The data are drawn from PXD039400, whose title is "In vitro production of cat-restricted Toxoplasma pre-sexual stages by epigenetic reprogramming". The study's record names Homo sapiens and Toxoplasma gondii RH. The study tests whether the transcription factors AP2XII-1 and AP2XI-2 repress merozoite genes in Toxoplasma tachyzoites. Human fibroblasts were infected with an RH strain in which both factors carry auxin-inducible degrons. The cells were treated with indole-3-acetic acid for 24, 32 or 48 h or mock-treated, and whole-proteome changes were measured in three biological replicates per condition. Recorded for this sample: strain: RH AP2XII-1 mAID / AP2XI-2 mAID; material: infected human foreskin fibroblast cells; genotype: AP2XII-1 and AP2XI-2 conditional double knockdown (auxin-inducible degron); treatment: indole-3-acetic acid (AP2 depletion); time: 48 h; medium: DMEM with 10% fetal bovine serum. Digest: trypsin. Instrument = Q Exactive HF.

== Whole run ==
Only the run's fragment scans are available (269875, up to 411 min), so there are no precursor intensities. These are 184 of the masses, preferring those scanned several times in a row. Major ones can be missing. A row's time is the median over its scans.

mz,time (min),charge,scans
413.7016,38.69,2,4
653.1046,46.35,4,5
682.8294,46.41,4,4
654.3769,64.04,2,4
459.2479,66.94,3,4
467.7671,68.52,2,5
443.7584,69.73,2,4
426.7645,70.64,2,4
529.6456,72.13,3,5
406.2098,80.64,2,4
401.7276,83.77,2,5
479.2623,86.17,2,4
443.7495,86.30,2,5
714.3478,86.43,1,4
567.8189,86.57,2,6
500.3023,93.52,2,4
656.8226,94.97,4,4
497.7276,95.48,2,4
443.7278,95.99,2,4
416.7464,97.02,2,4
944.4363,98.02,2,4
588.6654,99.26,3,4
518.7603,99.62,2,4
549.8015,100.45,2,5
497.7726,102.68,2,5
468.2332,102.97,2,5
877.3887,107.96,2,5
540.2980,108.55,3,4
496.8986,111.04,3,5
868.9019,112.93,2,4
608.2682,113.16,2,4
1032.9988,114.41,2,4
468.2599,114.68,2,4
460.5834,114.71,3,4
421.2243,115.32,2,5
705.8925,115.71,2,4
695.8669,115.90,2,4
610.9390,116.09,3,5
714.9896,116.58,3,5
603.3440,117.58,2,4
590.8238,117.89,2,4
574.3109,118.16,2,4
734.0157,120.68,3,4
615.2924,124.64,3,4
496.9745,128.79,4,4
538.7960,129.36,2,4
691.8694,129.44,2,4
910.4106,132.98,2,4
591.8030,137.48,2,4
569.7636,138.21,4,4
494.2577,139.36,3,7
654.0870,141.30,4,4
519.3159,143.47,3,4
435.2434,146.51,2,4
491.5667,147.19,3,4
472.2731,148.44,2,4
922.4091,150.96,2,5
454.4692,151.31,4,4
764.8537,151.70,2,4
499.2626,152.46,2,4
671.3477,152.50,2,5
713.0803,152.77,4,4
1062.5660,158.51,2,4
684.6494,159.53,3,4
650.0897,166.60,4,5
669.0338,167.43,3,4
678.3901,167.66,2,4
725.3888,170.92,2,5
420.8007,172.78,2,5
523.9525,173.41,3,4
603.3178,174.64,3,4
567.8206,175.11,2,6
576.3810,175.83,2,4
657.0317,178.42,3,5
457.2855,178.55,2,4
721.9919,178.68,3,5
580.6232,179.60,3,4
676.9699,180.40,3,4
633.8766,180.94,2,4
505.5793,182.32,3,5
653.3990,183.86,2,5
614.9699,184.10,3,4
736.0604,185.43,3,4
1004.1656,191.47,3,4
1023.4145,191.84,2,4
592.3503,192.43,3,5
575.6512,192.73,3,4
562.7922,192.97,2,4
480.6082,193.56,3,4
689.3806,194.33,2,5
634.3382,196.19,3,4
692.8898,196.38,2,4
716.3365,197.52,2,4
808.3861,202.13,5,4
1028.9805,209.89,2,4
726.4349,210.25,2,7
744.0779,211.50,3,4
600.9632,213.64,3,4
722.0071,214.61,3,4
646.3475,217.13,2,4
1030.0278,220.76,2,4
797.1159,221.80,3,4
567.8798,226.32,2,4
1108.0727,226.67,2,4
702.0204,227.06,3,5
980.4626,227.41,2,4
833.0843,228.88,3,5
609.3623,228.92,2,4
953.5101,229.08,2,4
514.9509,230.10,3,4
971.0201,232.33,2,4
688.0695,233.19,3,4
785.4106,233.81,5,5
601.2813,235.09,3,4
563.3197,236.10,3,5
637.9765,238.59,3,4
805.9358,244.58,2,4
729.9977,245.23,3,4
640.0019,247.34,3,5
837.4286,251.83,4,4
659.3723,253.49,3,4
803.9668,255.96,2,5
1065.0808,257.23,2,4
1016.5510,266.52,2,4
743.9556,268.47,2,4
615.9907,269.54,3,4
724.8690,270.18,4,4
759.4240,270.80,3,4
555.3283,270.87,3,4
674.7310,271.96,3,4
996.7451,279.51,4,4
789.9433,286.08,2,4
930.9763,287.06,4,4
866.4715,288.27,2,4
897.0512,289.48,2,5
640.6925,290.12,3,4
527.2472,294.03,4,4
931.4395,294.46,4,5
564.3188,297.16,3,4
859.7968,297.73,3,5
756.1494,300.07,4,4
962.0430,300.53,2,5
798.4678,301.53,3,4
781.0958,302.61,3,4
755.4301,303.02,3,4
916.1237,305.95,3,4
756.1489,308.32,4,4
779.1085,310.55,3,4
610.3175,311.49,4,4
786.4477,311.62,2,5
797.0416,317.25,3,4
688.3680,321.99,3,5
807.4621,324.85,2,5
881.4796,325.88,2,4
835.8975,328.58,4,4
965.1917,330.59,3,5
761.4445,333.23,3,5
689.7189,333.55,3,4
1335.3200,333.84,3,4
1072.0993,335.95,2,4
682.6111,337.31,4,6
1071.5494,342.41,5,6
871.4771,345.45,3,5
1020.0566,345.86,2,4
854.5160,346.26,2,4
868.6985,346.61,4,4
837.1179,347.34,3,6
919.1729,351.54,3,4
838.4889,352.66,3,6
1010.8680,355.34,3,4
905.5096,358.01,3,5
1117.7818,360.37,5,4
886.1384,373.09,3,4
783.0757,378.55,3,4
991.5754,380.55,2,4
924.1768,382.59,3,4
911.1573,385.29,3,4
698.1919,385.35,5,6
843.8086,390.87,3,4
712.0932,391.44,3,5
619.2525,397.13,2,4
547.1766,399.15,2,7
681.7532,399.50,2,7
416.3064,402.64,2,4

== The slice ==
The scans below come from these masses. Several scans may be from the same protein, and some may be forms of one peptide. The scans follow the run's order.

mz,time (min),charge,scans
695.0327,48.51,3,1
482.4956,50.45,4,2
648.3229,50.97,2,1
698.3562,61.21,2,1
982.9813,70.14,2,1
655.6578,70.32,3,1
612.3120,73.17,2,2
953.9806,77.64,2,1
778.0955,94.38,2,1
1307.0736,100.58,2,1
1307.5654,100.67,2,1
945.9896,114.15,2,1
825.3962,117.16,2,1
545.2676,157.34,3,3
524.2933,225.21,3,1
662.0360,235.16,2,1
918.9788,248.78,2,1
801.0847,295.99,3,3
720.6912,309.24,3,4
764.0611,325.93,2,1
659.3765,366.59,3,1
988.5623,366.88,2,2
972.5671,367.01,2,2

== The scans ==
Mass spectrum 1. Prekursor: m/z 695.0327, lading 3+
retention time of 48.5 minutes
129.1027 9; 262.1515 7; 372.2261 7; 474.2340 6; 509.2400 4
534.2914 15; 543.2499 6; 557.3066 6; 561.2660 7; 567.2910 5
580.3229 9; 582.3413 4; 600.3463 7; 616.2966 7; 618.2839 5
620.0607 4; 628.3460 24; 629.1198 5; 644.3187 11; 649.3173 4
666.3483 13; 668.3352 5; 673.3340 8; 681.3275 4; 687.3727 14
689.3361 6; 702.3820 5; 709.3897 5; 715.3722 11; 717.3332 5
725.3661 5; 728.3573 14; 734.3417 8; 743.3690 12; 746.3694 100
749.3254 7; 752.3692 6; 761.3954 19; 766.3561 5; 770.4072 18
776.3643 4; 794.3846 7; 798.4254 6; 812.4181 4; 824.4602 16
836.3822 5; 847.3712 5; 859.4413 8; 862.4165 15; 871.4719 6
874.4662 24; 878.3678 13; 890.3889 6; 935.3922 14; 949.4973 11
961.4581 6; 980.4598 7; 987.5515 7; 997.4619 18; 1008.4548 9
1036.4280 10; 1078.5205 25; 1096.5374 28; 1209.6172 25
Peak annotations:
- 534.2914: y5
- 649.3173: y6 +D
- 746.3694: y7 +P
- 874.4662: y8 +K
- 987.5515: y9 +L
- 770.4072: y15++
- 949.4973: y19++
- 681.3275: b7
- 752.3692: b8 +A
- 997.4619: b11 +TGS
- 1096.5374: b12 +V
- 1209.6172: b13 +L
- 129.1027: y1-H2O
- 728.3573: y7-H2O
- 761.3954: y15-H2O++
- 836.3822: b9-NH3
- 980.4598: b11-NH3
- 1078.5205: b12-H2O
Best hit: GQSATVHATGSVLKPDGTTQK
P(correct): 0.99
Source protein: peptidylprolyl isomerase (TGRH88_047700, A0A7J6K1G1, Toxoplasma gondii)

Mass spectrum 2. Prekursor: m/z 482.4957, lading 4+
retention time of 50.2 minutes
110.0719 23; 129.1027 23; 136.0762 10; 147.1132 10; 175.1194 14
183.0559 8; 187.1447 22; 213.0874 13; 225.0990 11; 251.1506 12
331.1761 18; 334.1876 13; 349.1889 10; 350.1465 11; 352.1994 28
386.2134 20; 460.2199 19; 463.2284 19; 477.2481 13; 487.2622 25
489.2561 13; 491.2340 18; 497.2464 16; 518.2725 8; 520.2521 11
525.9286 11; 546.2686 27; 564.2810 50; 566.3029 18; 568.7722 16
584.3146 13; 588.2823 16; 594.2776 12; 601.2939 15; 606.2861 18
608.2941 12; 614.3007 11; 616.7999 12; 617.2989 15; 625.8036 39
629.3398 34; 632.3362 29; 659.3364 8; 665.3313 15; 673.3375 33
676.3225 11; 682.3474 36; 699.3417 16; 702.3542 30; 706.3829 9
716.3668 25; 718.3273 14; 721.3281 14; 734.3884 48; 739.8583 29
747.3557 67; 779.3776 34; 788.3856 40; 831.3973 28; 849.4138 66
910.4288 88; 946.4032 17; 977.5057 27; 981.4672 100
Peak annotations:
- 147.1132: y1 +K
- 349.1889: y2 +W(+15.99)
- 477.2481: y3 +Q
- 606.2861: y4 +E
- 849.4138: y6 +DK
- 977.5057: y7 +K
- 489.2561: y7++
- 625.8036: y10++ +GTD
- 682.3474: y11++ +L
- 739.8583: y12++ +D
- 788.3856: y13++ +P
- 525.9286: y13+++
- 352.1994: b3 +TLH
- 564.2810: b5 +PD
- 734.3884: b7 +LG
- 129.1027: y1-H2O
- 331.1761: y2-H2O
- 460.2199: y3-NH3
- 588.2823: y4-H2O
- 831.3973: y6-H2O
- 616.7999: y10-H2O++
- 617.2989: y10-NH3++
- 673.3375: y11-H2O++
- 779.3776: y13-H2O++
- 334.1876: b3-H2O
- 546.2686: b5-H2O
- 716.3668: b7-H2O
- 187.1447: a2
- 213.0874: int(PD)
- 251.1506: int(LH)
- 350.1465: int(HPD)
- 463.2284: int(LHPD)
- 110.0719: imm(H)
Best hit: TLHPDLGTDKDKEQW(+15.99)K
P(correct): 0.90
Source protein: L-lactate dehydrogenase A chain (LDHA, P00338, Homo sapiens)

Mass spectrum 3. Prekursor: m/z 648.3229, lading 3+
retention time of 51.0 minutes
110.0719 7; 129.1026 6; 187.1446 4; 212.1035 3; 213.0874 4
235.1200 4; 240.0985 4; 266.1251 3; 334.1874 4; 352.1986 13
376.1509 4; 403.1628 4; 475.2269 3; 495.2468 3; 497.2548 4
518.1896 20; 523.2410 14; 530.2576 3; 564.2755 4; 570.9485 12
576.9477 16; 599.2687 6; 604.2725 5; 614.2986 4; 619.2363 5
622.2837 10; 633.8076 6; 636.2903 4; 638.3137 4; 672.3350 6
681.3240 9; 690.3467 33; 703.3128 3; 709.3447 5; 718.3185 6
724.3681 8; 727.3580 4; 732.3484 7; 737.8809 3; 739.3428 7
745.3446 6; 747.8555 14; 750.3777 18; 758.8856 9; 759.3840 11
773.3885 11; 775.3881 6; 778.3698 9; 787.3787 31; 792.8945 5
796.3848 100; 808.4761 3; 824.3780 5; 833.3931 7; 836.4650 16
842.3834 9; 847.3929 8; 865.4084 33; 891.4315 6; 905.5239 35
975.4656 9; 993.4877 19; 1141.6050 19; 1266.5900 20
Compared with scan 2, the neutral mass is about 15.99 Da heavier. Recurring here: scan 2's b3 and b5. Moved by the same mass, divided by the ion's charge: scan 2's y4 to 622.2837, y6 to 865.4084, y7 to 993.4877, y7++ to 497.2548, y10++ to 633.8076.
Peak annotations:
- 622.2837: y4
- 750.3777: y5 +K
- 865.4084: y6 +D
- 993.4877: y7 +K
- 497.2548: y7++
- 1266.5900: y10 +GTD
- 633.8076: y10++
- 690.3467: y11++ +L
- 747.8555: y12++ +D
- 796.3848: y13++ +P
- 576.9477: y14+++ +H
- 352.1986: b3 +TLH
- 564.2755: b5 +PD
- 129.1026: y1-H2O
- 475.2269: y3-H2O
- 604.2725: y4-H2O
- 847.3929: y6-H2O
- 739.3428: y12-NH3++
- 787.3787: y13-H2O++
- 334.1874: b3-H2O
- 187.1446: a2
- 213.0874: int(PD)
- 235.1200: int(HP)
- 599.2687: int(PDLGTD)
- 110.0719: imm(H)
Best hit: TLHPDLGTDKDKEQW(+31.99)K
P(correct): 0.85
Source protein: L-lactate dehydrogenase A chain (LDHA, P00338, Homo sapiens)

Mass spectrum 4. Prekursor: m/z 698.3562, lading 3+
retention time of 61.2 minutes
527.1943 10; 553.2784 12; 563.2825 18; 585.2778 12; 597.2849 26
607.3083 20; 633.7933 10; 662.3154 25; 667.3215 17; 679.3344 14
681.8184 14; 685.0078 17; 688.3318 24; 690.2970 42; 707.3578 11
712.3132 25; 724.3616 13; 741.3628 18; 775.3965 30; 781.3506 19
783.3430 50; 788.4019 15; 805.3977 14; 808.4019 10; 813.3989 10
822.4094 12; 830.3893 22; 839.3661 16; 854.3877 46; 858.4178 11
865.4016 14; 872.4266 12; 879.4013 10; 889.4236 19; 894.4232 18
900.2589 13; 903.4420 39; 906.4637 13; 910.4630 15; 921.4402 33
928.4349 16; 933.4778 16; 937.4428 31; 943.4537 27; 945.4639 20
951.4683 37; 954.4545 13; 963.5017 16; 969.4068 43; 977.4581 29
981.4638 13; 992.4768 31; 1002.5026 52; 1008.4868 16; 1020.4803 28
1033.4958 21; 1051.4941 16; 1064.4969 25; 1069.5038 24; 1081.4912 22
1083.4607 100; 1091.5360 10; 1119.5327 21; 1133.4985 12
Peak annotations:
- 788.4019: y7
- 903.4420: y8 +D
- 1002.5026: y9 +V
- 921.4402: b9
- 992.4768: b10 +A
- 1091.5360: b11 +V
Best hit: NHPLSATAEAVVDEEGTPKK
P(correct): 0.90
Source protein: peptidylprolyl isomerase (TGRH88_047700, A0A7J6K1G1, Toxoplasma gondii)

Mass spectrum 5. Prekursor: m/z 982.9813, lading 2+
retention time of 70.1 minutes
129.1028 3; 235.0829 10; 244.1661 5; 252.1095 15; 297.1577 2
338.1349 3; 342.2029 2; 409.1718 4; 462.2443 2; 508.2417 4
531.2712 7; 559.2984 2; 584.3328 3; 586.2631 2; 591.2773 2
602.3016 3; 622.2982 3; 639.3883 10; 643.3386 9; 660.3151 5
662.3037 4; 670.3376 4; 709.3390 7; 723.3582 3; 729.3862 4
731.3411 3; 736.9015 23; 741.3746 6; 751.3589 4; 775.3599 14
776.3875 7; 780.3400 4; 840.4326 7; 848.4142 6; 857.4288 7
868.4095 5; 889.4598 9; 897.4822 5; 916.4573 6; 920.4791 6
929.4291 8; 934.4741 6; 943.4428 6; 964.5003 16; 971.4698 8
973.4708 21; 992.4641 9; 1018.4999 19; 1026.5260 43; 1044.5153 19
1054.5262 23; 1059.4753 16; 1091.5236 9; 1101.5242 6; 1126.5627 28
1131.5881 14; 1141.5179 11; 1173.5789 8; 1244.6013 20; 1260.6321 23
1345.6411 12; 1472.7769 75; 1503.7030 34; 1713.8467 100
Against scan 4, the neutral mass is about 128.10 Da lighter. Shared peaks include scan 4's b10. Shifted by that mass: that scan's y7 to 660.3151 (y6 here), y8 to 775.3599 (y7 here).
Peak annotations:
- 244.1661: y2 +PK
- 531.2712: y5 +EGT
- 660.3151: y6 +E
- 775.3599: y7 +D
- 973.4708: y9 +VV
- 1044.5153: y10 +A
- 1173.5789: y11 +E
- 1244.6013: y12 +A
- 1345.6411: y13 +T
- 1503.7030: y15 +SA
- 1713.8467: y17 +PL
- 857.4288: y17++
- 252.1095: b2 +NH
- 462.2443: b4 +PL
- 992.4641: b10
- 129.1028: y1-H2O
- 1026.5260: y10-H2O
- 848.4142: y17-H2O++
- 235.0829: b2-NH3
- 602.3016: b6-H2O
- 709.3390: b14-NH3++
Best hit: NHPLSATAEAVVDEEGTPK
P(correct): 0.99
Source protein: peptidylprolyl isomerase (TGRH88_047700, A0A7J6K1G1, Toxoplasma gondii)

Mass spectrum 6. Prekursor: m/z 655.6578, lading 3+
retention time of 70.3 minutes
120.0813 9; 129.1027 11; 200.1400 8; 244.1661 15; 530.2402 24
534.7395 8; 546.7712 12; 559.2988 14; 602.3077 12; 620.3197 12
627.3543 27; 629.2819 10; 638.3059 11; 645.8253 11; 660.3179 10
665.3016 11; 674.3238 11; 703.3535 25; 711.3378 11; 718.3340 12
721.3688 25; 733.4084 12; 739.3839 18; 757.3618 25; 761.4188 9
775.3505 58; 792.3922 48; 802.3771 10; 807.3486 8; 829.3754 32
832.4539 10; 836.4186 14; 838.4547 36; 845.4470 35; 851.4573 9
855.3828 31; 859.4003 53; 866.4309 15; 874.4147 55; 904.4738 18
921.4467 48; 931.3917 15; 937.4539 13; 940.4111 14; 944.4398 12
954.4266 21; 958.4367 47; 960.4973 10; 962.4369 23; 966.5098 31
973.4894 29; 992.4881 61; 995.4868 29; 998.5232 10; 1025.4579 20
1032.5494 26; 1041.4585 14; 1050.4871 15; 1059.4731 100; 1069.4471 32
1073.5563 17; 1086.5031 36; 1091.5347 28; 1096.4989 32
The same neutral mass as scan 5, in a different charge state and at about the same time. The peaks in common include scan 5's y2, y6, y7 and y9.
Peak annotations:
- 244.1661: y2 +PK
- 660.3179: y6
- 775.3505: y7 +D
- 874.4147: y8 +V
- 973.4894: y9 +V
- 620.3197: b6
- 721.3688: b7 +T
- 792.3922: b8 +A
- 921.4467: b9 +E
- 992.4881: b10 +A
- 1091.5347: b11 +V
- 129.1027: y1-H2O
- 602.3077: b6-H2O
- 703.3535: b7-H2O
- 1073.5563: b11-H2O
- 802.3771: b16-NH3++
Best hit: NHPLSATAEAVVDEEGTPK
P(correct): 0.99
Source protein: peptidylprolyl isomerase (TGRH88_047700, A0A7J6K1G1, Toxoplasma gondii)

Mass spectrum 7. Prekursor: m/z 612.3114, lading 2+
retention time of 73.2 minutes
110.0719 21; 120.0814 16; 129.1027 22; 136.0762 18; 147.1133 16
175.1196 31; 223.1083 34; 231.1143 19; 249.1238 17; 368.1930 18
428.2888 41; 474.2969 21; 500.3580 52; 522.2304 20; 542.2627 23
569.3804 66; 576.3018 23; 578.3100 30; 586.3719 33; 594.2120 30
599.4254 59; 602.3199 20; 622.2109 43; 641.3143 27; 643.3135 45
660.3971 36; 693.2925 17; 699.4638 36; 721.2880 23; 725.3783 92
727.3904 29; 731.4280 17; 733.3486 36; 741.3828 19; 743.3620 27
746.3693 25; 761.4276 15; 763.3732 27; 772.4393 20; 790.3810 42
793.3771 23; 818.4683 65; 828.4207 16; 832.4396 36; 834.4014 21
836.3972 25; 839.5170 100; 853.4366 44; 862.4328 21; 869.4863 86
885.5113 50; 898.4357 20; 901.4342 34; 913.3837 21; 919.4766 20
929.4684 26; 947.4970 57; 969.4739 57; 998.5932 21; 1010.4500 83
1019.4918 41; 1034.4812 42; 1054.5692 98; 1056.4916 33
Peak annotations:
- 147.1133: y1 +K
- 474.2969: y4 +LVD
- 660.3971: y6 +SV
- 731.4280: y7 +A
- 818.4683: y8 +S
- 947.4970: y9 +E
- 129.1027: y1-H2O
- 249.1238: a2
- 120.0814: imm(F)
Best hit: EFESASVLVDK
P(correct): 0.90
Source protein: Transmembrane protein (BN1205_076010, A0A0F7V345, Toxoplasma gondii)

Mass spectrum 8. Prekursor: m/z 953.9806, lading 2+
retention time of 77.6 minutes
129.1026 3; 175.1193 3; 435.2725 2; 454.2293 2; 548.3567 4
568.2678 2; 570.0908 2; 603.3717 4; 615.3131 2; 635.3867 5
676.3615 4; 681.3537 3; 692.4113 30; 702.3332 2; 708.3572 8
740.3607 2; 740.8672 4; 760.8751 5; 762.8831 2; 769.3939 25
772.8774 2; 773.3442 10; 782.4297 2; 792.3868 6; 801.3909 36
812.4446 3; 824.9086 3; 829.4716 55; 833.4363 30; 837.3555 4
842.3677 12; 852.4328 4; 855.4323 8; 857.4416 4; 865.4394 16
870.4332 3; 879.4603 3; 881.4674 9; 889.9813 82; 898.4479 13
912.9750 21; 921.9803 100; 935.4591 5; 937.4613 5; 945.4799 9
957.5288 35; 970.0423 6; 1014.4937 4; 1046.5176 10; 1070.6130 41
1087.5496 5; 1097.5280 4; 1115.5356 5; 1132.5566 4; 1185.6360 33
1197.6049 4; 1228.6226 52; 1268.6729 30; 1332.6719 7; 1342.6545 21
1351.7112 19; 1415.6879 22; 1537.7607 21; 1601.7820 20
Peak annotations:
- 175.1193: y1 +R
- 435.2725: y3 +FL
- 548.3567: y4 +L
- 635.3867: y5 +S
- 692.4113: y6 +G
- 829.4716: y7 +H
- 957.5288: y8 +Q
- 1070.6130: y9 +L
- 1185.6360: y10 +D
- 1332.6719: y11 +M(+15.99)
- 740.3607: y12++ +M(+15.99)
- 837.3555: b7
- 812.4446: y7-NH3
- 1268.6729: y11-CH4SO
- 708.3572: y12-CH4SO++
- 1601.7820: y14-CH4SO
- 1014.4937: b9-CH4SO
- 921.9803: p-CH4SO++
Best hit: LKGEM(+15.99)M(+15.99)DLQHGSLFLR
P(correct): 0.99
Source protein: L-lactate dehydrogenase A chain (LDHA, P00338, Homo sapiens)

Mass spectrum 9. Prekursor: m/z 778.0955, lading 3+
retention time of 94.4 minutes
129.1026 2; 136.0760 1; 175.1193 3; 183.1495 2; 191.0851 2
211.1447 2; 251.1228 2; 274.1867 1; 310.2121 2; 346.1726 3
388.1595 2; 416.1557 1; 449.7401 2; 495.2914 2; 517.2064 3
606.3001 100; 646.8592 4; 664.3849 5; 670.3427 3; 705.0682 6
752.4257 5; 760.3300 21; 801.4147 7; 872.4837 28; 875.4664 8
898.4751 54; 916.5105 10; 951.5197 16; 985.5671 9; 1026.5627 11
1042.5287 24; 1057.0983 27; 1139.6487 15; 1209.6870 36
Peak annotations:
- 175.1193: y1 +R
- 801.4147: y8
- 898.4751: y9 +P
- 449.7401: y9++
- 1026.5627: y10 +K
- 1139.6487: y11 +I
- 752.4257: y14++ +HQV
- 916.5105: y17++ +SLQ
- 1057.0983: y20++ +PLA
- 705.0682: y20+++
- 191.0851: a2
Best hit: M(+15.99)APLASLQHQVIKPGSGSPLQR with an M+1 precursor
P(correct): 0.90
Source protein: peptidylprolyl isomerase (TGRH88_047700, A0A7J6K1G1, Toxoplasma gondii)

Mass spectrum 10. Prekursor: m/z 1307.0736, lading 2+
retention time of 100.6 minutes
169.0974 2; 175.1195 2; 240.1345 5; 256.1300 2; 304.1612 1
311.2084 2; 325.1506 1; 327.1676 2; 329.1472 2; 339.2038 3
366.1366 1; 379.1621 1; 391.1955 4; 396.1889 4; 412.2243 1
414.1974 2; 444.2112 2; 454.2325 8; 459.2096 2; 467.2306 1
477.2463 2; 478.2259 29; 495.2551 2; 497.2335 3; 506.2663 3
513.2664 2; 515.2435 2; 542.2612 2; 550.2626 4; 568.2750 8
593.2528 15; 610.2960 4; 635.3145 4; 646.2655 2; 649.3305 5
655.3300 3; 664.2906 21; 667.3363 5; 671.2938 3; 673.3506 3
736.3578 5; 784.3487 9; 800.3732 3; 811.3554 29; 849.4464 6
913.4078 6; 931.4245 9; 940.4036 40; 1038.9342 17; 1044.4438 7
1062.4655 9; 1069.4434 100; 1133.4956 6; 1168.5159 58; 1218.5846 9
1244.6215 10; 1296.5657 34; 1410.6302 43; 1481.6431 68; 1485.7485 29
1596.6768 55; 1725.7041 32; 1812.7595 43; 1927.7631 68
Peak annotations:
- 175.1195: y1 +R
- 304.1612: y2 +E
- 391.1955: y3 +S
- 478.2259: y4 +S
- 593.2528: y5 +D
- 664.2906: y6 +A
- 811.3554: y7 +F
- 940.4036: y8 +E
- 1069.4434: y9 +E
- 1168.5159: y10 +V
- 1296.5657: y11 +Q
- 1410.6302: y12 +N
- 1481.6431: y13 +A
- 1596.6768: y14 +D
- 1725.7041: y15 +E
- 1812.7595: y16 +S
- 1927.7631: y17 +D
- 1133.4956: y21++
- 444.2112: b5
- 515.2435: b6 +A
- 800.3732: b9 +AVD
- 329.1472: b4-H2O
- 497.2335: b6-H2O
- 568.2750: b7-H2O
- 667.3363: b8-H2O
- 169.0974: int(PA)
- 240.1345: int(PAA)
- 256.1300: int(SPA)
- 327.1676: int(SPAA)
- 339.2038: int(PAAV)
- 454.2325: int(PAAVD)
Best hit: ATSSPAAVDSEDANQVEEFADSSER with an M+1 precursor
P(correct): 0.99
Source protein: peptidylprolyl isomerase (TGRH88_047700, A0A7J6K1G1, Toxoplasma gondii)

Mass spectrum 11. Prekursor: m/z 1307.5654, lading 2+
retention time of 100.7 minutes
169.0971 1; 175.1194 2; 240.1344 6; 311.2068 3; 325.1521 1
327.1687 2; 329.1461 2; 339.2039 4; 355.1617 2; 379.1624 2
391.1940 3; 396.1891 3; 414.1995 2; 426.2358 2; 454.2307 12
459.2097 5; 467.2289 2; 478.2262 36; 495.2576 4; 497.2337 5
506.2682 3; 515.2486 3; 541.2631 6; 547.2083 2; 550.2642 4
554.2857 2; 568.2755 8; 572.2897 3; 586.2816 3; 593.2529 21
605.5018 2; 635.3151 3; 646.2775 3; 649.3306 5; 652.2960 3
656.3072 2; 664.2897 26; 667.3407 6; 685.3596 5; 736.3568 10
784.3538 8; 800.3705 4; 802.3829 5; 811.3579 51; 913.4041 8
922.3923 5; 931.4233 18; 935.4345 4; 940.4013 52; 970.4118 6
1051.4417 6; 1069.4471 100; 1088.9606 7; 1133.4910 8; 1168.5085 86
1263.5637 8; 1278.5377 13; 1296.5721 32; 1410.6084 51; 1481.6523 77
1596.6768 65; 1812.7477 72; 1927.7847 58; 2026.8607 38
Peak annotations:
- 175.1194: y1 +R
- 391.1940: y3 +SE
- 478.2262: y4 +S
- 593.2529: y5 +D
- 664.2897: y6 +A
- 811.3579: y7 +F
- 940.4013: y8 +E
- 1069.4471: y9 +E
- 1168.5085: y10 +V
- 1296.5721: y11 +Q
- 1410.6084: y12 +N
- 1481.6523: y13 +A
- 1596.6768: y14 +D
- 1812.7477: y16 +SE
- 1927.7847: y17 +D
- 2026.8607: y18 +V
- 1133.4910: y21++ +PAA
- 515.2486: b6
- 586.2816: b7 +A
- 685.3596: b8 +V
- 800.3705: b9 +D
- 646.2775: y6-H2O
- 922.3923: y8-H2O
- 1051.4417: y9-H2O
- 329.1461: b4-H2O
- 497.2337: b6-H2O
- 568.2755: b7-H2O
- 667.3407: b8-H2O
- 169.0971: int(PA)
- 240.1344: int(PAA)
- 327.1687: int(SPAA)
- 339.2039: int(PAAV)
- 454.2307: int(PAAVD)
- 541.2631: int(PAAVDS)
Best hit: ATSSPAAVDSEDANQVEEFADSSER with an M+2 precursor
P(correct): 0.99
Source protein: peptidylprolyl isomerase (TGRH88_047700, A0A7J6K1G1, Toxoplasma gondii)

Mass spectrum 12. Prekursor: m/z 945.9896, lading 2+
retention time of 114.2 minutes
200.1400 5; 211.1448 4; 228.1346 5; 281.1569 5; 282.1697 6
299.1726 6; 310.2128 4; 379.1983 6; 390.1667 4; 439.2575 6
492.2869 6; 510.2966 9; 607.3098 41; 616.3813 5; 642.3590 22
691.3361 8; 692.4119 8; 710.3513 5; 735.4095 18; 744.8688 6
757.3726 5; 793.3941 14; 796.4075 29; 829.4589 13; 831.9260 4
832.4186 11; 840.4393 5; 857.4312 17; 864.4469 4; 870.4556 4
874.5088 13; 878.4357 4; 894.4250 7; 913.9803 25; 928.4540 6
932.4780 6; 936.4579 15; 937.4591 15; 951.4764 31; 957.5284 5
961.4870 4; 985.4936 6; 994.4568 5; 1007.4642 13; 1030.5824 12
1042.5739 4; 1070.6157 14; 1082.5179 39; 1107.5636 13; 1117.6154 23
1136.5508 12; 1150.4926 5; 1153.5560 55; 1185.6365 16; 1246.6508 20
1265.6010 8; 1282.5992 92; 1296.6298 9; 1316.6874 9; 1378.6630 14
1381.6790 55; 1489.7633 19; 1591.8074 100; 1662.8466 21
Peak annotations:
- 607.3098: y5
- 735.4095: y6 +K
- 864.4469: y7 +E
- 951.4764: y8 +S
- 1082.5179: y9 +M
- 1153.5560: y10 +A
- 1282.5992: y11 +E
- 1381.6790: y12 +V
- 691.3361: y12++
- 1591.8074: y14 +PL
- 796.4075: y14++
- 1662.8466: y15 +A
- 831.9260: y15++
- 228.1346: b2 +QV
- 299.1726: b3 +A
- 379.1983: b4-NH3
- 492.2869: b5-NH3
- 200.1400: a2
- 211.1448: int(PL)
- 310.2128: int(PLV)
- 390.1667: int(PEY)
- 439.2575: int(PLVE)
- 510.2966: int(PLVEA)
Best hit: QVAPLVEAMSEKPEYAK with an M+1 precursor
P(correct): 0.90
Source protein: Thioredoxin (BN1205_013920, A0A0F7UN03, Toxoplasma gondii)

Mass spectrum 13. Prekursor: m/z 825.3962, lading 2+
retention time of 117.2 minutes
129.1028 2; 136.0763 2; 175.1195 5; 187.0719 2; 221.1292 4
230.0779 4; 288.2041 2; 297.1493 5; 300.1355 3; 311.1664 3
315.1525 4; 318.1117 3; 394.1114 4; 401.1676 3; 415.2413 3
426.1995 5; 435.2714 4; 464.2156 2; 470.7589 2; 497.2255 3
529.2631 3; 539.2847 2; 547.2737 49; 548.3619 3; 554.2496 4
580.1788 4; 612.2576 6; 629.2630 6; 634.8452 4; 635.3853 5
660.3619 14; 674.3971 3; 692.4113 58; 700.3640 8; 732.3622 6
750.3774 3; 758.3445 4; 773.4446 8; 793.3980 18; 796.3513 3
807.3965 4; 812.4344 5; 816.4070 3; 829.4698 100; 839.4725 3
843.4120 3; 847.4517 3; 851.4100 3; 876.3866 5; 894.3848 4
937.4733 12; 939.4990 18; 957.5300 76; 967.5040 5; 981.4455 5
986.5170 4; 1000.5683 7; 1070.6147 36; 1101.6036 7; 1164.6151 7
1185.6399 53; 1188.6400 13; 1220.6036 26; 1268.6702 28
Against scan 8, this peptide measures about 257.17 Da lighter. Shared peaks include that scan's y3, y4, y5, y6, y7, y8, y9 and y10. Moved by the same mass: that scan's b7 to 580.1788 (b5 here).
Peak annotations:
- 175.1195: y1 +R
- 288.2041: y2 +L
- 435.2714: y3 +F
- 548.3619: y4 +L
- 635.3853: y5 +S
- 692.4113: y6 +G
- 829.4698: y7 +H
- 415.2413: y7++
- 957.5300: y8 +Q
- 1070.6147: y9 +L
- 1185.6399: y10 +D
- 732.3622: y12++ +MM(+15.99)
- 187.0719: b2 +GE
- 318.1117: b3 +M
- 580.1788: b5 +M(+15.99)D
- 674.3971: y6-H2O
- 470.7589: y8-NH3++
- 1268.6702: y11-CH4SO
- 700.3640: y12-CH4SO++
- 629.2630: b6-CH4SO
- 894.3848: b8-CH4SO
- 793.3980: p-CH4SO++
- 394.1114: int(MM(+15.99)D)
Best hit: GEMM(+15.99)DLQHGSLFLR
P(correct): 0.95
Source protein: L-lactate dehydrogenase A chain (LDHA, P00338, Homo sapiens)

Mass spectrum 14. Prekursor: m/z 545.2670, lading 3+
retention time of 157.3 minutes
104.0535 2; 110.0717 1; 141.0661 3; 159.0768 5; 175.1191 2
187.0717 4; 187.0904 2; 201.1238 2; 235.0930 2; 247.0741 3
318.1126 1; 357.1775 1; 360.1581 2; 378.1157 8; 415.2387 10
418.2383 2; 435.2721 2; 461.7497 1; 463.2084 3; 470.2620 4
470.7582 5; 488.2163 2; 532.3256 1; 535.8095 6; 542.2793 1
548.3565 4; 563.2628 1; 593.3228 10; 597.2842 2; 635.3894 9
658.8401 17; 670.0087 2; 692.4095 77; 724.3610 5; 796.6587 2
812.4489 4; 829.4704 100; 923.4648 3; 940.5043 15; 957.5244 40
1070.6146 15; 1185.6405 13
Relative to scan 13, the neutral mass is about 16.00 Da lighter. The peaks in common include scan 13's y4, y5, y6, y7, y7++, y8, y9 and y10. Moved by the same mass, divided by the ion's charge: that scan's y12++ to 724.3610.
Peak annotations:
- 175.1191: y1 +R
- 435.2721: y3 +FL
- 548.3565: y4 +L
- 635.3894: y5 +S
- 692.4095: y6 +G
- 829.4704: y7 +H
- 415.2387: y7++
- 957.5244: y8 +Q
- 1070.6146: y9 +L
- 535.8095: y9++
- 1185.6405: y10 +D
- 593.3228: y10++
- 658.8401: y11++ +M
- 724.3610: y12++ +M
- 187.0717: b2 +GE
- 318.1126: b3 +M
- 812.4489: y7-NH3
- 940.5043: y8-NH3
- 470.2620: y8-H2O++
- 470.7582: y8-NH3++
- 159.0768: a2
- 201.1238: int(SL)
- 247.0741: int(MD)
- 357.1775: int(DLQ)
- 360.1581: int(MDL)
- 378.1157: int(MMD)
- 488.2163: int(MDLQ)
- 104.0535: imm(M)
- 110.0717: imm(H)
Best hit: GEMMDLQHGSLFLR
P(correct): 0.99
Source protein: L-lactate dehydrogenase A chain (LDHA, P00338, Homo sapiens)

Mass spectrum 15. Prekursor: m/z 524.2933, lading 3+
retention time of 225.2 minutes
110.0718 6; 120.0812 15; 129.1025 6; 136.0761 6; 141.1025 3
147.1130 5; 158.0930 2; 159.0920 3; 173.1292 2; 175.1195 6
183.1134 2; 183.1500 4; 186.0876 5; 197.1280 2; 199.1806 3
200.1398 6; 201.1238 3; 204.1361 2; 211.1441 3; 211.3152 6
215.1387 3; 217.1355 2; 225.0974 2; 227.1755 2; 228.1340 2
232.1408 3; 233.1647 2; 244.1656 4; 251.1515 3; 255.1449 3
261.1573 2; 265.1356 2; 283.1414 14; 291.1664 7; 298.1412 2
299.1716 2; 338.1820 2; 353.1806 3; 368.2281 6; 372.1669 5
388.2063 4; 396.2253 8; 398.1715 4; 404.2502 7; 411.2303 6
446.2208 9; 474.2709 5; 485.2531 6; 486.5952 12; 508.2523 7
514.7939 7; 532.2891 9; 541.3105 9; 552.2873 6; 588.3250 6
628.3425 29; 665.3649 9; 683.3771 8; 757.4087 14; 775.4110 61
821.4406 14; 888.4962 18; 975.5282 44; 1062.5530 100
Peak annotations:
- 147.1130: y1 +K
- 204.1361: y2 +G
- 291.1664: y3 +S
- 404.2502: y4 +L
- 541.3105: y5 +H
- 628.3425: y6 +S
- 775.4110: y7 +F
- 388.2063: y7++
- 888.4962: y8 +L
- 975.5282: y9 +S
- 1062.5530: y10 +S
- 588.3250: y11++ +I
- 486.5952: y14+++ +PAN
- 211.1441: b2 +LP
- 396.2253: b4 +AN
- 683.3771: b7 +ISS
- 129.1025: y1-H2O
- 665.3649: b7-H2O
- 183.1500: a2
- 368.2281: a4
- 158.0930: int(AN-CO)
- 173.1292: int(IS-CO)
- 183.1134: int(IS-H2O)
- 186.0876: int(AN)
- 200.1398: int(NI-CO)
- 201.1238: int(IS)
- 225.0974: int(SH)
- 228.1340: int(NI)
- 251.1515: int(HL)
- 283.1414: int(PAN)
- 299.1716: int(ANI)
- 338.1820: int(SHL)
- 372.1669: int(FSH)
- 485.2531: int(LFSH)
- 110.0718: imm(H)
- 120.0812: imm(F)
Best hit: LPANISSLFSHLSGK
P(correct): 0.99
Source protein: peptidylprolyl isomerase (TGRH88_047700, A0A7J6K1G1, Toxoplasma gondii)

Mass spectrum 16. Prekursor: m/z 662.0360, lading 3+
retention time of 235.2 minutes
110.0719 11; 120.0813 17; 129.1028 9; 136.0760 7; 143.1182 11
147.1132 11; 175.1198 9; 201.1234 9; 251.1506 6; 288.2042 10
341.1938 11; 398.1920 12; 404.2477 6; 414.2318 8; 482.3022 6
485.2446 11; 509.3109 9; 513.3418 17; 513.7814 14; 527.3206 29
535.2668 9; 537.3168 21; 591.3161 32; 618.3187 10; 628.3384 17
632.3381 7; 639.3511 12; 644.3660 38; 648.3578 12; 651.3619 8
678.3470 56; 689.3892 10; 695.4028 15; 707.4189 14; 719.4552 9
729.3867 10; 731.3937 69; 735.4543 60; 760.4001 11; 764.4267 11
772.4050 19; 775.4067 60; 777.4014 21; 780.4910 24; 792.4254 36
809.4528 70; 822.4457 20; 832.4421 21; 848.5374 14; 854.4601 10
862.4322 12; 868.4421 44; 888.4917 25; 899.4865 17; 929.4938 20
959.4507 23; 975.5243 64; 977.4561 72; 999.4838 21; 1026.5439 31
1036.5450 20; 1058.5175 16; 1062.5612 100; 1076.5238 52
Compared with scan 15, the neutral mass is about 413.23 Da heavier. Recurring here: scan 15's y1, y4, y6, y7, y8, y9 and y10. Moved by the same mass: that scan's b4 to 809.4528 (b8 here).
Peak annotations:
- 147.1132: y1 +K
- 404.2477: y4 +LSG
- 628.3384: y6 +SH
- 775.4067: y7 +F
- 888.4917: y8 +L
- 975.5243: y9 +S
- 1062.5612: y10 +S
- 729.3867: y14++
- 414.2318: b4
- 527.3206: b5 +L
- 695.4028: b7 +PA
- 809.4528: b8 +N
- 129.1028: y1-H2O
- 509.3109: b5-H2O
- 792.4254: b8-NH3
- 143.1182: a2
- 110.0719: imm(H)
- 120.0813: imm(F)
Best hit: AVDKLPANISSLFSHLSGK
P(correct): 0.99
Source protein: peptidylprolyl isomerase (TGRH88_047700, A0A7J6K1G1, Toxoplasma gondii)

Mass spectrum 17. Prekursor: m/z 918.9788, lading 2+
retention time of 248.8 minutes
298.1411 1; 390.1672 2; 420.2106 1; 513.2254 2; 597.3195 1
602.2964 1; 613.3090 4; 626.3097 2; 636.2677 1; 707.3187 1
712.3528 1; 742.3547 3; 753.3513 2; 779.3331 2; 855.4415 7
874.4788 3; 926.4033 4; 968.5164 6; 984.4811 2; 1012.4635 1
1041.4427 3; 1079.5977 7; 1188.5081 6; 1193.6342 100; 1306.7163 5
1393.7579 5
Peak annotations:
- 613.3090: y4
- 742.3547: y5 +E
- 855.4415: y6 +L
- 968.5164: y7 +L
- 1193.6342: y9 +PQ
- 597.3195: y9++
- 1306.7163: y10 +L
- 1393.7579: y11 +S
- 513.2254: b5-H2O
- 626.3097: b6-H2O
Best hit: TLDNSLPQLLEYQFR
P(correct): 0.99
Source protein: Transmembrane protein (BN1205_076010, A0A0F7V345, Toxoplasma gondii)
Likely interfering peptide: LDSVESVLPYEYTAFDFC(+57.02)QASEGK/3 at m/z 919.09, with y4 420.2106, y7 779.3331, y8 926.4033, y10 1188.5081

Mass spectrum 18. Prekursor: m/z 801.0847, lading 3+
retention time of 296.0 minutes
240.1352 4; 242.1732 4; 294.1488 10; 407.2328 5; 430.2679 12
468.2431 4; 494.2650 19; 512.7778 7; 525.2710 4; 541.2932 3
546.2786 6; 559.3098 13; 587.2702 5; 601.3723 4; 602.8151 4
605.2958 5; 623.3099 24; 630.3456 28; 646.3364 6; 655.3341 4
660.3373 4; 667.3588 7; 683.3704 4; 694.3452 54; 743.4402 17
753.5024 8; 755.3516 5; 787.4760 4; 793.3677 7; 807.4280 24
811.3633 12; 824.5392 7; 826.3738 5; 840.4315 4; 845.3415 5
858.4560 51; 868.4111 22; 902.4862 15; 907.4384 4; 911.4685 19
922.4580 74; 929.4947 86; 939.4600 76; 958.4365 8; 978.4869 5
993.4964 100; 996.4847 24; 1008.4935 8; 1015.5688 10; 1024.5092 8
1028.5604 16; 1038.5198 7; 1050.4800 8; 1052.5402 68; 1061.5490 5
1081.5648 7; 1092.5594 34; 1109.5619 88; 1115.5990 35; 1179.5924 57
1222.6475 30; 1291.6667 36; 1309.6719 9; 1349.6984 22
Peak annotations:
- 294.1488: y2 +M(+15.99)K
- 407.2328: y3 +I
- 494.2650: y4 +S
- 623.3099: y5 +E
- 694.3452: y6 +A
- 807.4280: y7 +L
- 922.4580: y8 +D
- 993.4964: y9 +A
- 1092.5594: y10 +V
- 1179.5924: y11 +S
- 1349.6984: y13 +GL
- 939.4600: b8
- 1052.5402: b9 +I
- 1109.5619: b10 +G
- 1222.6475: b11 +L
- 1309.6719: b12 +S
- 430.2679: y4-CH4SO
- 559.3098: y5-CH4SO
- 605.2958: y5-H2O
- 630.3456: y6-CH4SO
- 858.4560: y8-CH4SO
- 929.4947: y9-CH4SO
- 1028.5604: y10-CH4SO
- 1115.5990: y11-CH4SO
- 546.2786: b10-H2O++
- 1291.6667: b12-H2O
- 646.3364: b12-H2O++
- 911.4685: a8
- 1081.5648: a10
Best hit: LKGYTSW(+31.99)AIGLSVADLAESIM(+15.99)K
P(correct): 0.80
Source protein: L-lactate dehydrogenase A chain (LDHA, P00338, Homo sapiens), if the peptide is right

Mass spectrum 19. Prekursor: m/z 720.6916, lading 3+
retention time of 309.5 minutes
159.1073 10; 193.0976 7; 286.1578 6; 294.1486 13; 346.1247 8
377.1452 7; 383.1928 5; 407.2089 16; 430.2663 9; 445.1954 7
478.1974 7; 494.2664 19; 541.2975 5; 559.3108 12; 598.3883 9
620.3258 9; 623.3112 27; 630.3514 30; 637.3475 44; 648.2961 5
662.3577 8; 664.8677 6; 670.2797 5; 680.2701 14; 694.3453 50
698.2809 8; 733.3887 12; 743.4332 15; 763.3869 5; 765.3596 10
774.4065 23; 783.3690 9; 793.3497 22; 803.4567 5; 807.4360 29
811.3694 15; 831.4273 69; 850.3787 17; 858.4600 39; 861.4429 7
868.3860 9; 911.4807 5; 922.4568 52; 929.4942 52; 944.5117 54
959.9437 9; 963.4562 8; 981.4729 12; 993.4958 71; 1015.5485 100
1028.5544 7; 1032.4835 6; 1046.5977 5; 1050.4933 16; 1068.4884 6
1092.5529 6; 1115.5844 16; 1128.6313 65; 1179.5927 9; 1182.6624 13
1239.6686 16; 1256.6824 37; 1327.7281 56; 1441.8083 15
Peak annotations:
- 294.1486: y2 +M(+15.99)K
- 494.2664: y4 +SI
- 623.3112: y5 +E
- 694.3453: y6 +A
- 807.4360: y7 +L
- 922.4568: y8 +D
- 993.4958: y9 +A
- 1092.5529: y10 +V
- 1179.5927: y11 +S
- 698.2809: b6
- 811.3694: b7 +I
- 868.3860: b8 +G
- 981.4729: b9 +L
- 430.2663: y4-CH4SO
- 559.3108: y5-CH4SO
- 630.3514: y6-CH4SO
- 743.4332: y7-CH4SO
- 858.4600: y8-CH4SO
- 929.4942: y9-CH4SO
- 680.2701: b6-H2O
- 793.3497: b7-H2O
- 850.3787: b8-H2O
- 963.4562: b9-H2O
- 1050.4933: b10-H2O
- 193.0976: a2
- 783.3690: a7
- 377.1452: int(SW(+31.99)A)
- 478.1974: int(TSW(+31.99)A)
Best hit: GYTSW(+31.99)AIGLSVADLAESIM(+15.99)K
P(correct): 0.80
Source protein: L-lactate dehydrogenase A chain (LDHA, P00338, Homo sapiens), if the peptide is right

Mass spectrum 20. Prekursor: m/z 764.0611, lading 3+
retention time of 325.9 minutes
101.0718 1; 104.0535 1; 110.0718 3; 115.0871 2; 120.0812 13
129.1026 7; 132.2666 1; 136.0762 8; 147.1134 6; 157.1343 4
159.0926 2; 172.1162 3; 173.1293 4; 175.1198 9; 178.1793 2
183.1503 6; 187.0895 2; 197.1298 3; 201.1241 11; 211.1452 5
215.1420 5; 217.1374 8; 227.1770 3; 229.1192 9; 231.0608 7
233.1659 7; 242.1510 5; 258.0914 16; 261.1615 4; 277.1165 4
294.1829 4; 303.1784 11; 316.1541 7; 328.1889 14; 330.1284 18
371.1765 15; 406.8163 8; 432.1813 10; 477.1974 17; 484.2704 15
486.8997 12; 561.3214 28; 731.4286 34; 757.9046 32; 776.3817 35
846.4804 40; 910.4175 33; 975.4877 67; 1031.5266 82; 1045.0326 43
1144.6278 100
Peak annotations:
- 147.1134: y1 +K
- 561.3214: y5
- 731.4286: y7 +GI
- 1031.5266: y10 +GQN(+0.98)
- 1144.6278: y11 +L
- 757.9046: y14++ +PC(+57.02)I
- 231.0608: b2 +DD
- 330.1284: b3 +V
- 477.1974: b4 +F
- 776.3817: b7 +LSV
- 129.1026: y1-H2O
- 173.1293: int(LS-CO)
- 197.1298: int(VP)
- 201.1241: int(LS)
- 227.1770: int(IL)
- 229.1192: int(DL)
- 233.1659: int(FL-CO)
- 258.0914: int(PC(+57.02))
- 261.1615: int(FL)
- 328.1889: int(DLV)
- 371.1765: int(PC(+57.02)I)
- 101.0718: imm(Q)
- 120.0812: imm(F)
Best hit: DDVFLSVPC(+57.02)ILGQN(+0.98)GISDLVK
P(correct): 0.90
Source protein: L-lactate dehydrogenase A chain (LDHA, P00338, Homo sapiens)

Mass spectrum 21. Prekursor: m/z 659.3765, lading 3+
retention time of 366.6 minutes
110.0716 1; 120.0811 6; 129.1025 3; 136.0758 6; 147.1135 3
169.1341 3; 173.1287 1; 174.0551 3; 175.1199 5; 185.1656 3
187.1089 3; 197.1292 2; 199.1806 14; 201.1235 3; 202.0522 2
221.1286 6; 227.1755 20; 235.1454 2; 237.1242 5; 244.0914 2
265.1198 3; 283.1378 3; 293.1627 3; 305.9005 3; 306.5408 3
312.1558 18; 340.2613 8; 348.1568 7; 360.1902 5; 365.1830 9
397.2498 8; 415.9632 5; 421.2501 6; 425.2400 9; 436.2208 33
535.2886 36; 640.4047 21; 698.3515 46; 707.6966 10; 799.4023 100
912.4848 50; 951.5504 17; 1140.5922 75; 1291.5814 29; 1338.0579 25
Peak annotations:
- 147.1135: y1 +K
- 365.1830: y2 +W(+31.99)
- 436.2208: y3 +A
- 535.2886: y4 +V
- 698.3515: y5 +Y
- 799.4023: y6 +T
- 912.4848: y7 +L
- 1140.5922: y9 +DI
- 227.1755: b2 +LL
- 340.2613: b3 +I
- 640.4047: b6 +VSN
- 951.5504: b9 +PVD
- 129.1025: y1-H2O
- 348.1568: y2-NH3
- 199.1806: a2
- 169.1341: int(PV-CO)
- 187.1089: int(VS)
- 197.1292: int(PV)
- 237.1242: int(TY-CO)
- 265.1198: int(TY)
- 312.1558: int(PVD)
- 425.2400: int(PVDI)
- 136.0758: imm(Y)
Best hit: LLIVSNPVDILTYVAW(+31.99)K
P(correct): 0.75
Competing matches: LIIVSNPVDILTYVAW(+31.99)K, probability 0.15
Source protein: L-lactate dehydrogenase A chain (LDHA, P00338, Homo sapiens) (or a close relative)

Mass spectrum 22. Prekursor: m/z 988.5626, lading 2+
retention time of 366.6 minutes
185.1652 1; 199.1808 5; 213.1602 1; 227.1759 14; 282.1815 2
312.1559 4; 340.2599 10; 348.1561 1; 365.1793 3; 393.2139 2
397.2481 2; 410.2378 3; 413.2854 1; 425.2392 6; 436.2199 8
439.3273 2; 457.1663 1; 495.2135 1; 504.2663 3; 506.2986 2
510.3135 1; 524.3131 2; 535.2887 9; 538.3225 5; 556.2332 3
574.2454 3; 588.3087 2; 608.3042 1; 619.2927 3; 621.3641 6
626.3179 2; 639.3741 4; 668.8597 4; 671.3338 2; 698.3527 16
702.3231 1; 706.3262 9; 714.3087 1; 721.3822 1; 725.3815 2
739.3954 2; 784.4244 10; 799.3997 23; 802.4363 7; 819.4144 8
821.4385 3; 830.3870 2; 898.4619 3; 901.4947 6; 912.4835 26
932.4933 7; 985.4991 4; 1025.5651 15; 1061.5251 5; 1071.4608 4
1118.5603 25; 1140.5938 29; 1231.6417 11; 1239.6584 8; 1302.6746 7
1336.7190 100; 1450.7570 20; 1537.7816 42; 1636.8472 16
Peak annotations:
- 365.1793: y2 +W(+31.99)K
- 436.2199: y3 +A
- 535.2887: y4 +V
- 698.3527: y5 +Y
- 799.3997: y6 +T
- 912.4835: y7 +L
- 1025.5651: y8 +I
- 1140.5938: y9 +D
- 1239.6584: y10 +V
- 1336.7190: y11 +P
- 668.8597: y11++
- 1450.7570: y12 +N
- 1537.7816: y13 +S
- 1636.8472: y14 +V
- 227.1759: b2 +LL
- 340.2599: b3 +I
- 439.3273: b4 +V
- 348.1561: y2-NH3
- 199.1808: a2
- 185.1652: int(IV-CO)
- 213.1602: int(IV)
- 312.1559: int(PVD)
- 425.2392: int(PVDI)
- 538.3225: int(PVDIL)
- 639.3741: int(PVDILT)
Best hit: LLIVSNPVDILTYVAW(+31.99)K
P(correct): 0.75
Competing matches: LIIVSNPVDILTYVAW(+31.99)K, probability 0.15
Source protein: L-lactate dehydrogenase A chain (LDHA, P00338, Homo sapiens) (or a close relative)

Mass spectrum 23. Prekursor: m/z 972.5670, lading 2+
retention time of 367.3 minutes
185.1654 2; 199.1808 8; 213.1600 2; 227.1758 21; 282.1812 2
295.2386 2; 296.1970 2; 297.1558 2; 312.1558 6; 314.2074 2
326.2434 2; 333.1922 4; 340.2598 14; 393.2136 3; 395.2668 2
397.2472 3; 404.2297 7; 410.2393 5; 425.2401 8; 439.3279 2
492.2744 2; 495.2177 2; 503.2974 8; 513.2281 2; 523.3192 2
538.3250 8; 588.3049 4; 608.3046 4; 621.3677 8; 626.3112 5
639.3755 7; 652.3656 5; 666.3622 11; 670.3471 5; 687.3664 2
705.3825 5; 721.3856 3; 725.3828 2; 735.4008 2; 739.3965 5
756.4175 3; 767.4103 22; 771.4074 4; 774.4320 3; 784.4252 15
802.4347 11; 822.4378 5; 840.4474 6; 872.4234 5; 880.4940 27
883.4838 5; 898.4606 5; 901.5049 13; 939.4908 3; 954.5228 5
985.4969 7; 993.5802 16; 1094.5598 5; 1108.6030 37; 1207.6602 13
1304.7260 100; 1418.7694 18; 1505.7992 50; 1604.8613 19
Peak annotations:
- 333.1922: y2 +WK
- 404.2297: y3 +A
- 503.2974: y4 +V
- 666.3622: y5 +Y
- 767.4103: y6 +T
- 880.4940: y7 +L
- 993.5802: y8 +I
- 1108.6030: y9 +D
- 1304.7260: y11 +PV
- 1418.7694: y12 +N
- 1505.7992: y13 +S
- 1604.8613: y14 +V
- 227.1758: b2 +LL
- 340.2598: b3 +I
- 439.3279: b4 +V
- 199.1808: a2
- 185.1654: int(IV-CO)
- 213.1600: int(IV)
- 312.1558: int(PVD)
- 326.2434: int(LIV)
- 425.2401: int(PVDI)
- 538.3250: int(PVDIL)
- 639.3755: int(PVDILT)
Best hit: LLIVSNPVDILTYVAWK
P(correct): 0.90
Competing matches: LIIVSNPVDILTYVAWK, probability 0.05
Source protein: L-lactate dehydrogenase A chain (LDHA, P00338, Homo sapiens) (or a close relative)

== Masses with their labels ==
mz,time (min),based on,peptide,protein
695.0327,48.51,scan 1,GQSATVHATGSVLKPDGTTQK,peptidylprolyl isomerase (A0A7J6K1G1)
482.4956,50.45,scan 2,TLHPDLGTDKDKEQW(+15.99)K,LDHA
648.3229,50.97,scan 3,TLHPDLGTDKDKEQW(+31.99)K,LDHA
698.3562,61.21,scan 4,NHPLSATAEAVVDEEGTPKK,peptidylprolyl isomerase (A0A7J6K1G1)
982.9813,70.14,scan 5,NHPLSATAEAVVDEEGTPK,peptidylprolyl isomerase (A0A7J6K1G1)
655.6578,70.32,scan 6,NHPLSATAEAVVDEEGTPK,peptidylprolyl isomerase (A0A7J6K1G1)
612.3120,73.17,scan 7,EFESASVLVDK,Transmembrane protein (A0A0F7V345)
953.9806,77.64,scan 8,LKGEM(+15.99)M(+15.99)DLQHGSLFLR,LDHA
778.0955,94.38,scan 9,M(+15.99)APLASLQHQVIKPGSGSPLQR with an M+1 precursor,peptidylprolyl isomerase (A0A7J6K1G1)
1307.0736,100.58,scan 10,ATSSPAAVDSEDANQVEEFADSSER with an M+1 precursor,peptidylprolyl isomerase (A0A7J6K1G1)
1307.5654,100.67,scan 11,ATSSPAAVDSEDANQVEEFADSSER with an M+2 precursor,peptidylprolyl isomerase (A0A7J6K1G1)
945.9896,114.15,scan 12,QVAPLVEAMSEKPEYAK with an M+1 precursor,Thioredoxin (A0A0F7UN03)
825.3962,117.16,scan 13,GEMM(+15.99)DLQHGSLFLR,LDHA
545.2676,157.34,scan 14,GEMMDLQHGSLFLR,LDHA
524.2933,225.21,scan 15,LPANISSLFSHLSGK,peptidylprolyl isomerase (A0A7J6K1G1)
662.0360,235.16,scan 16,AVDKLPANISSLFSHLSGK,peptidylprolyl isomerase (A0A7J6K1G1)
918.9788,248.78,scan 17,TLDNSLPQLLEYQFR,Transmembrane protein (A0A0F7V345)
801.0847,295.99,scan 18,LKGYTSW(+31.99)AIGLSVADLAESIM(+15.99)K (uncertain),"LDHA, if the peptide is right"
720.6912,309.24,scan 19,GYTSW(+31.99)AIGLSVADLAESIM(+15.99)K (uncertain),"LDHA, if the peptide is right"
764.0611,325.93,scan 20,DDVFLSVPC(+57.02)ILGQN(+0.98)GISDLVK,LDHA
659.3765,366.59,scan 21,LLIVSNPVDILTYVAW(+31.99)K (I or L uncertain),LDHA (or a close relative)
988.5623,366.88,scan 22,LLIVSNPVDILTYVAW(+31.99)K (I or L uncertain),LDHA (or a close relative)
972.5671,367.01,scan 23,LLIVSNPVDILTYVAWK,LDHA (or a close relative)

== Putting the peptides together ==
- Scans 1, 4, 5, 6, 9, 10, 11, 15 and 16: 7 peptides of peptidylprolyl isomerase (TGRH88_047700, A0A7J6K1G1, Toxoplasma gondii). These scans cover residues 90-109, 155-198 and 246-288 of its 362 residues.
- Scans 2, 3, 8, 13, 14, 20, 21, 22 and 23: 5 peptides of L-lactate dehydrogenase A chain (LDHA, P00338, Homo sapiens). These scans cover residues 58-73, 133-149, 213-228 and 285-305 of its 332 residues. 1 of the peptides could also come from a close relative. Scans 18 and 19 may belong here too.
- Scans 7 and 17: 2 peptides of Transmembrane protein (BN1205_076010, A0A0F7V345, Toxoplasma gondii). These scans cover residues 156-166 and 422-436 of its 547 residues.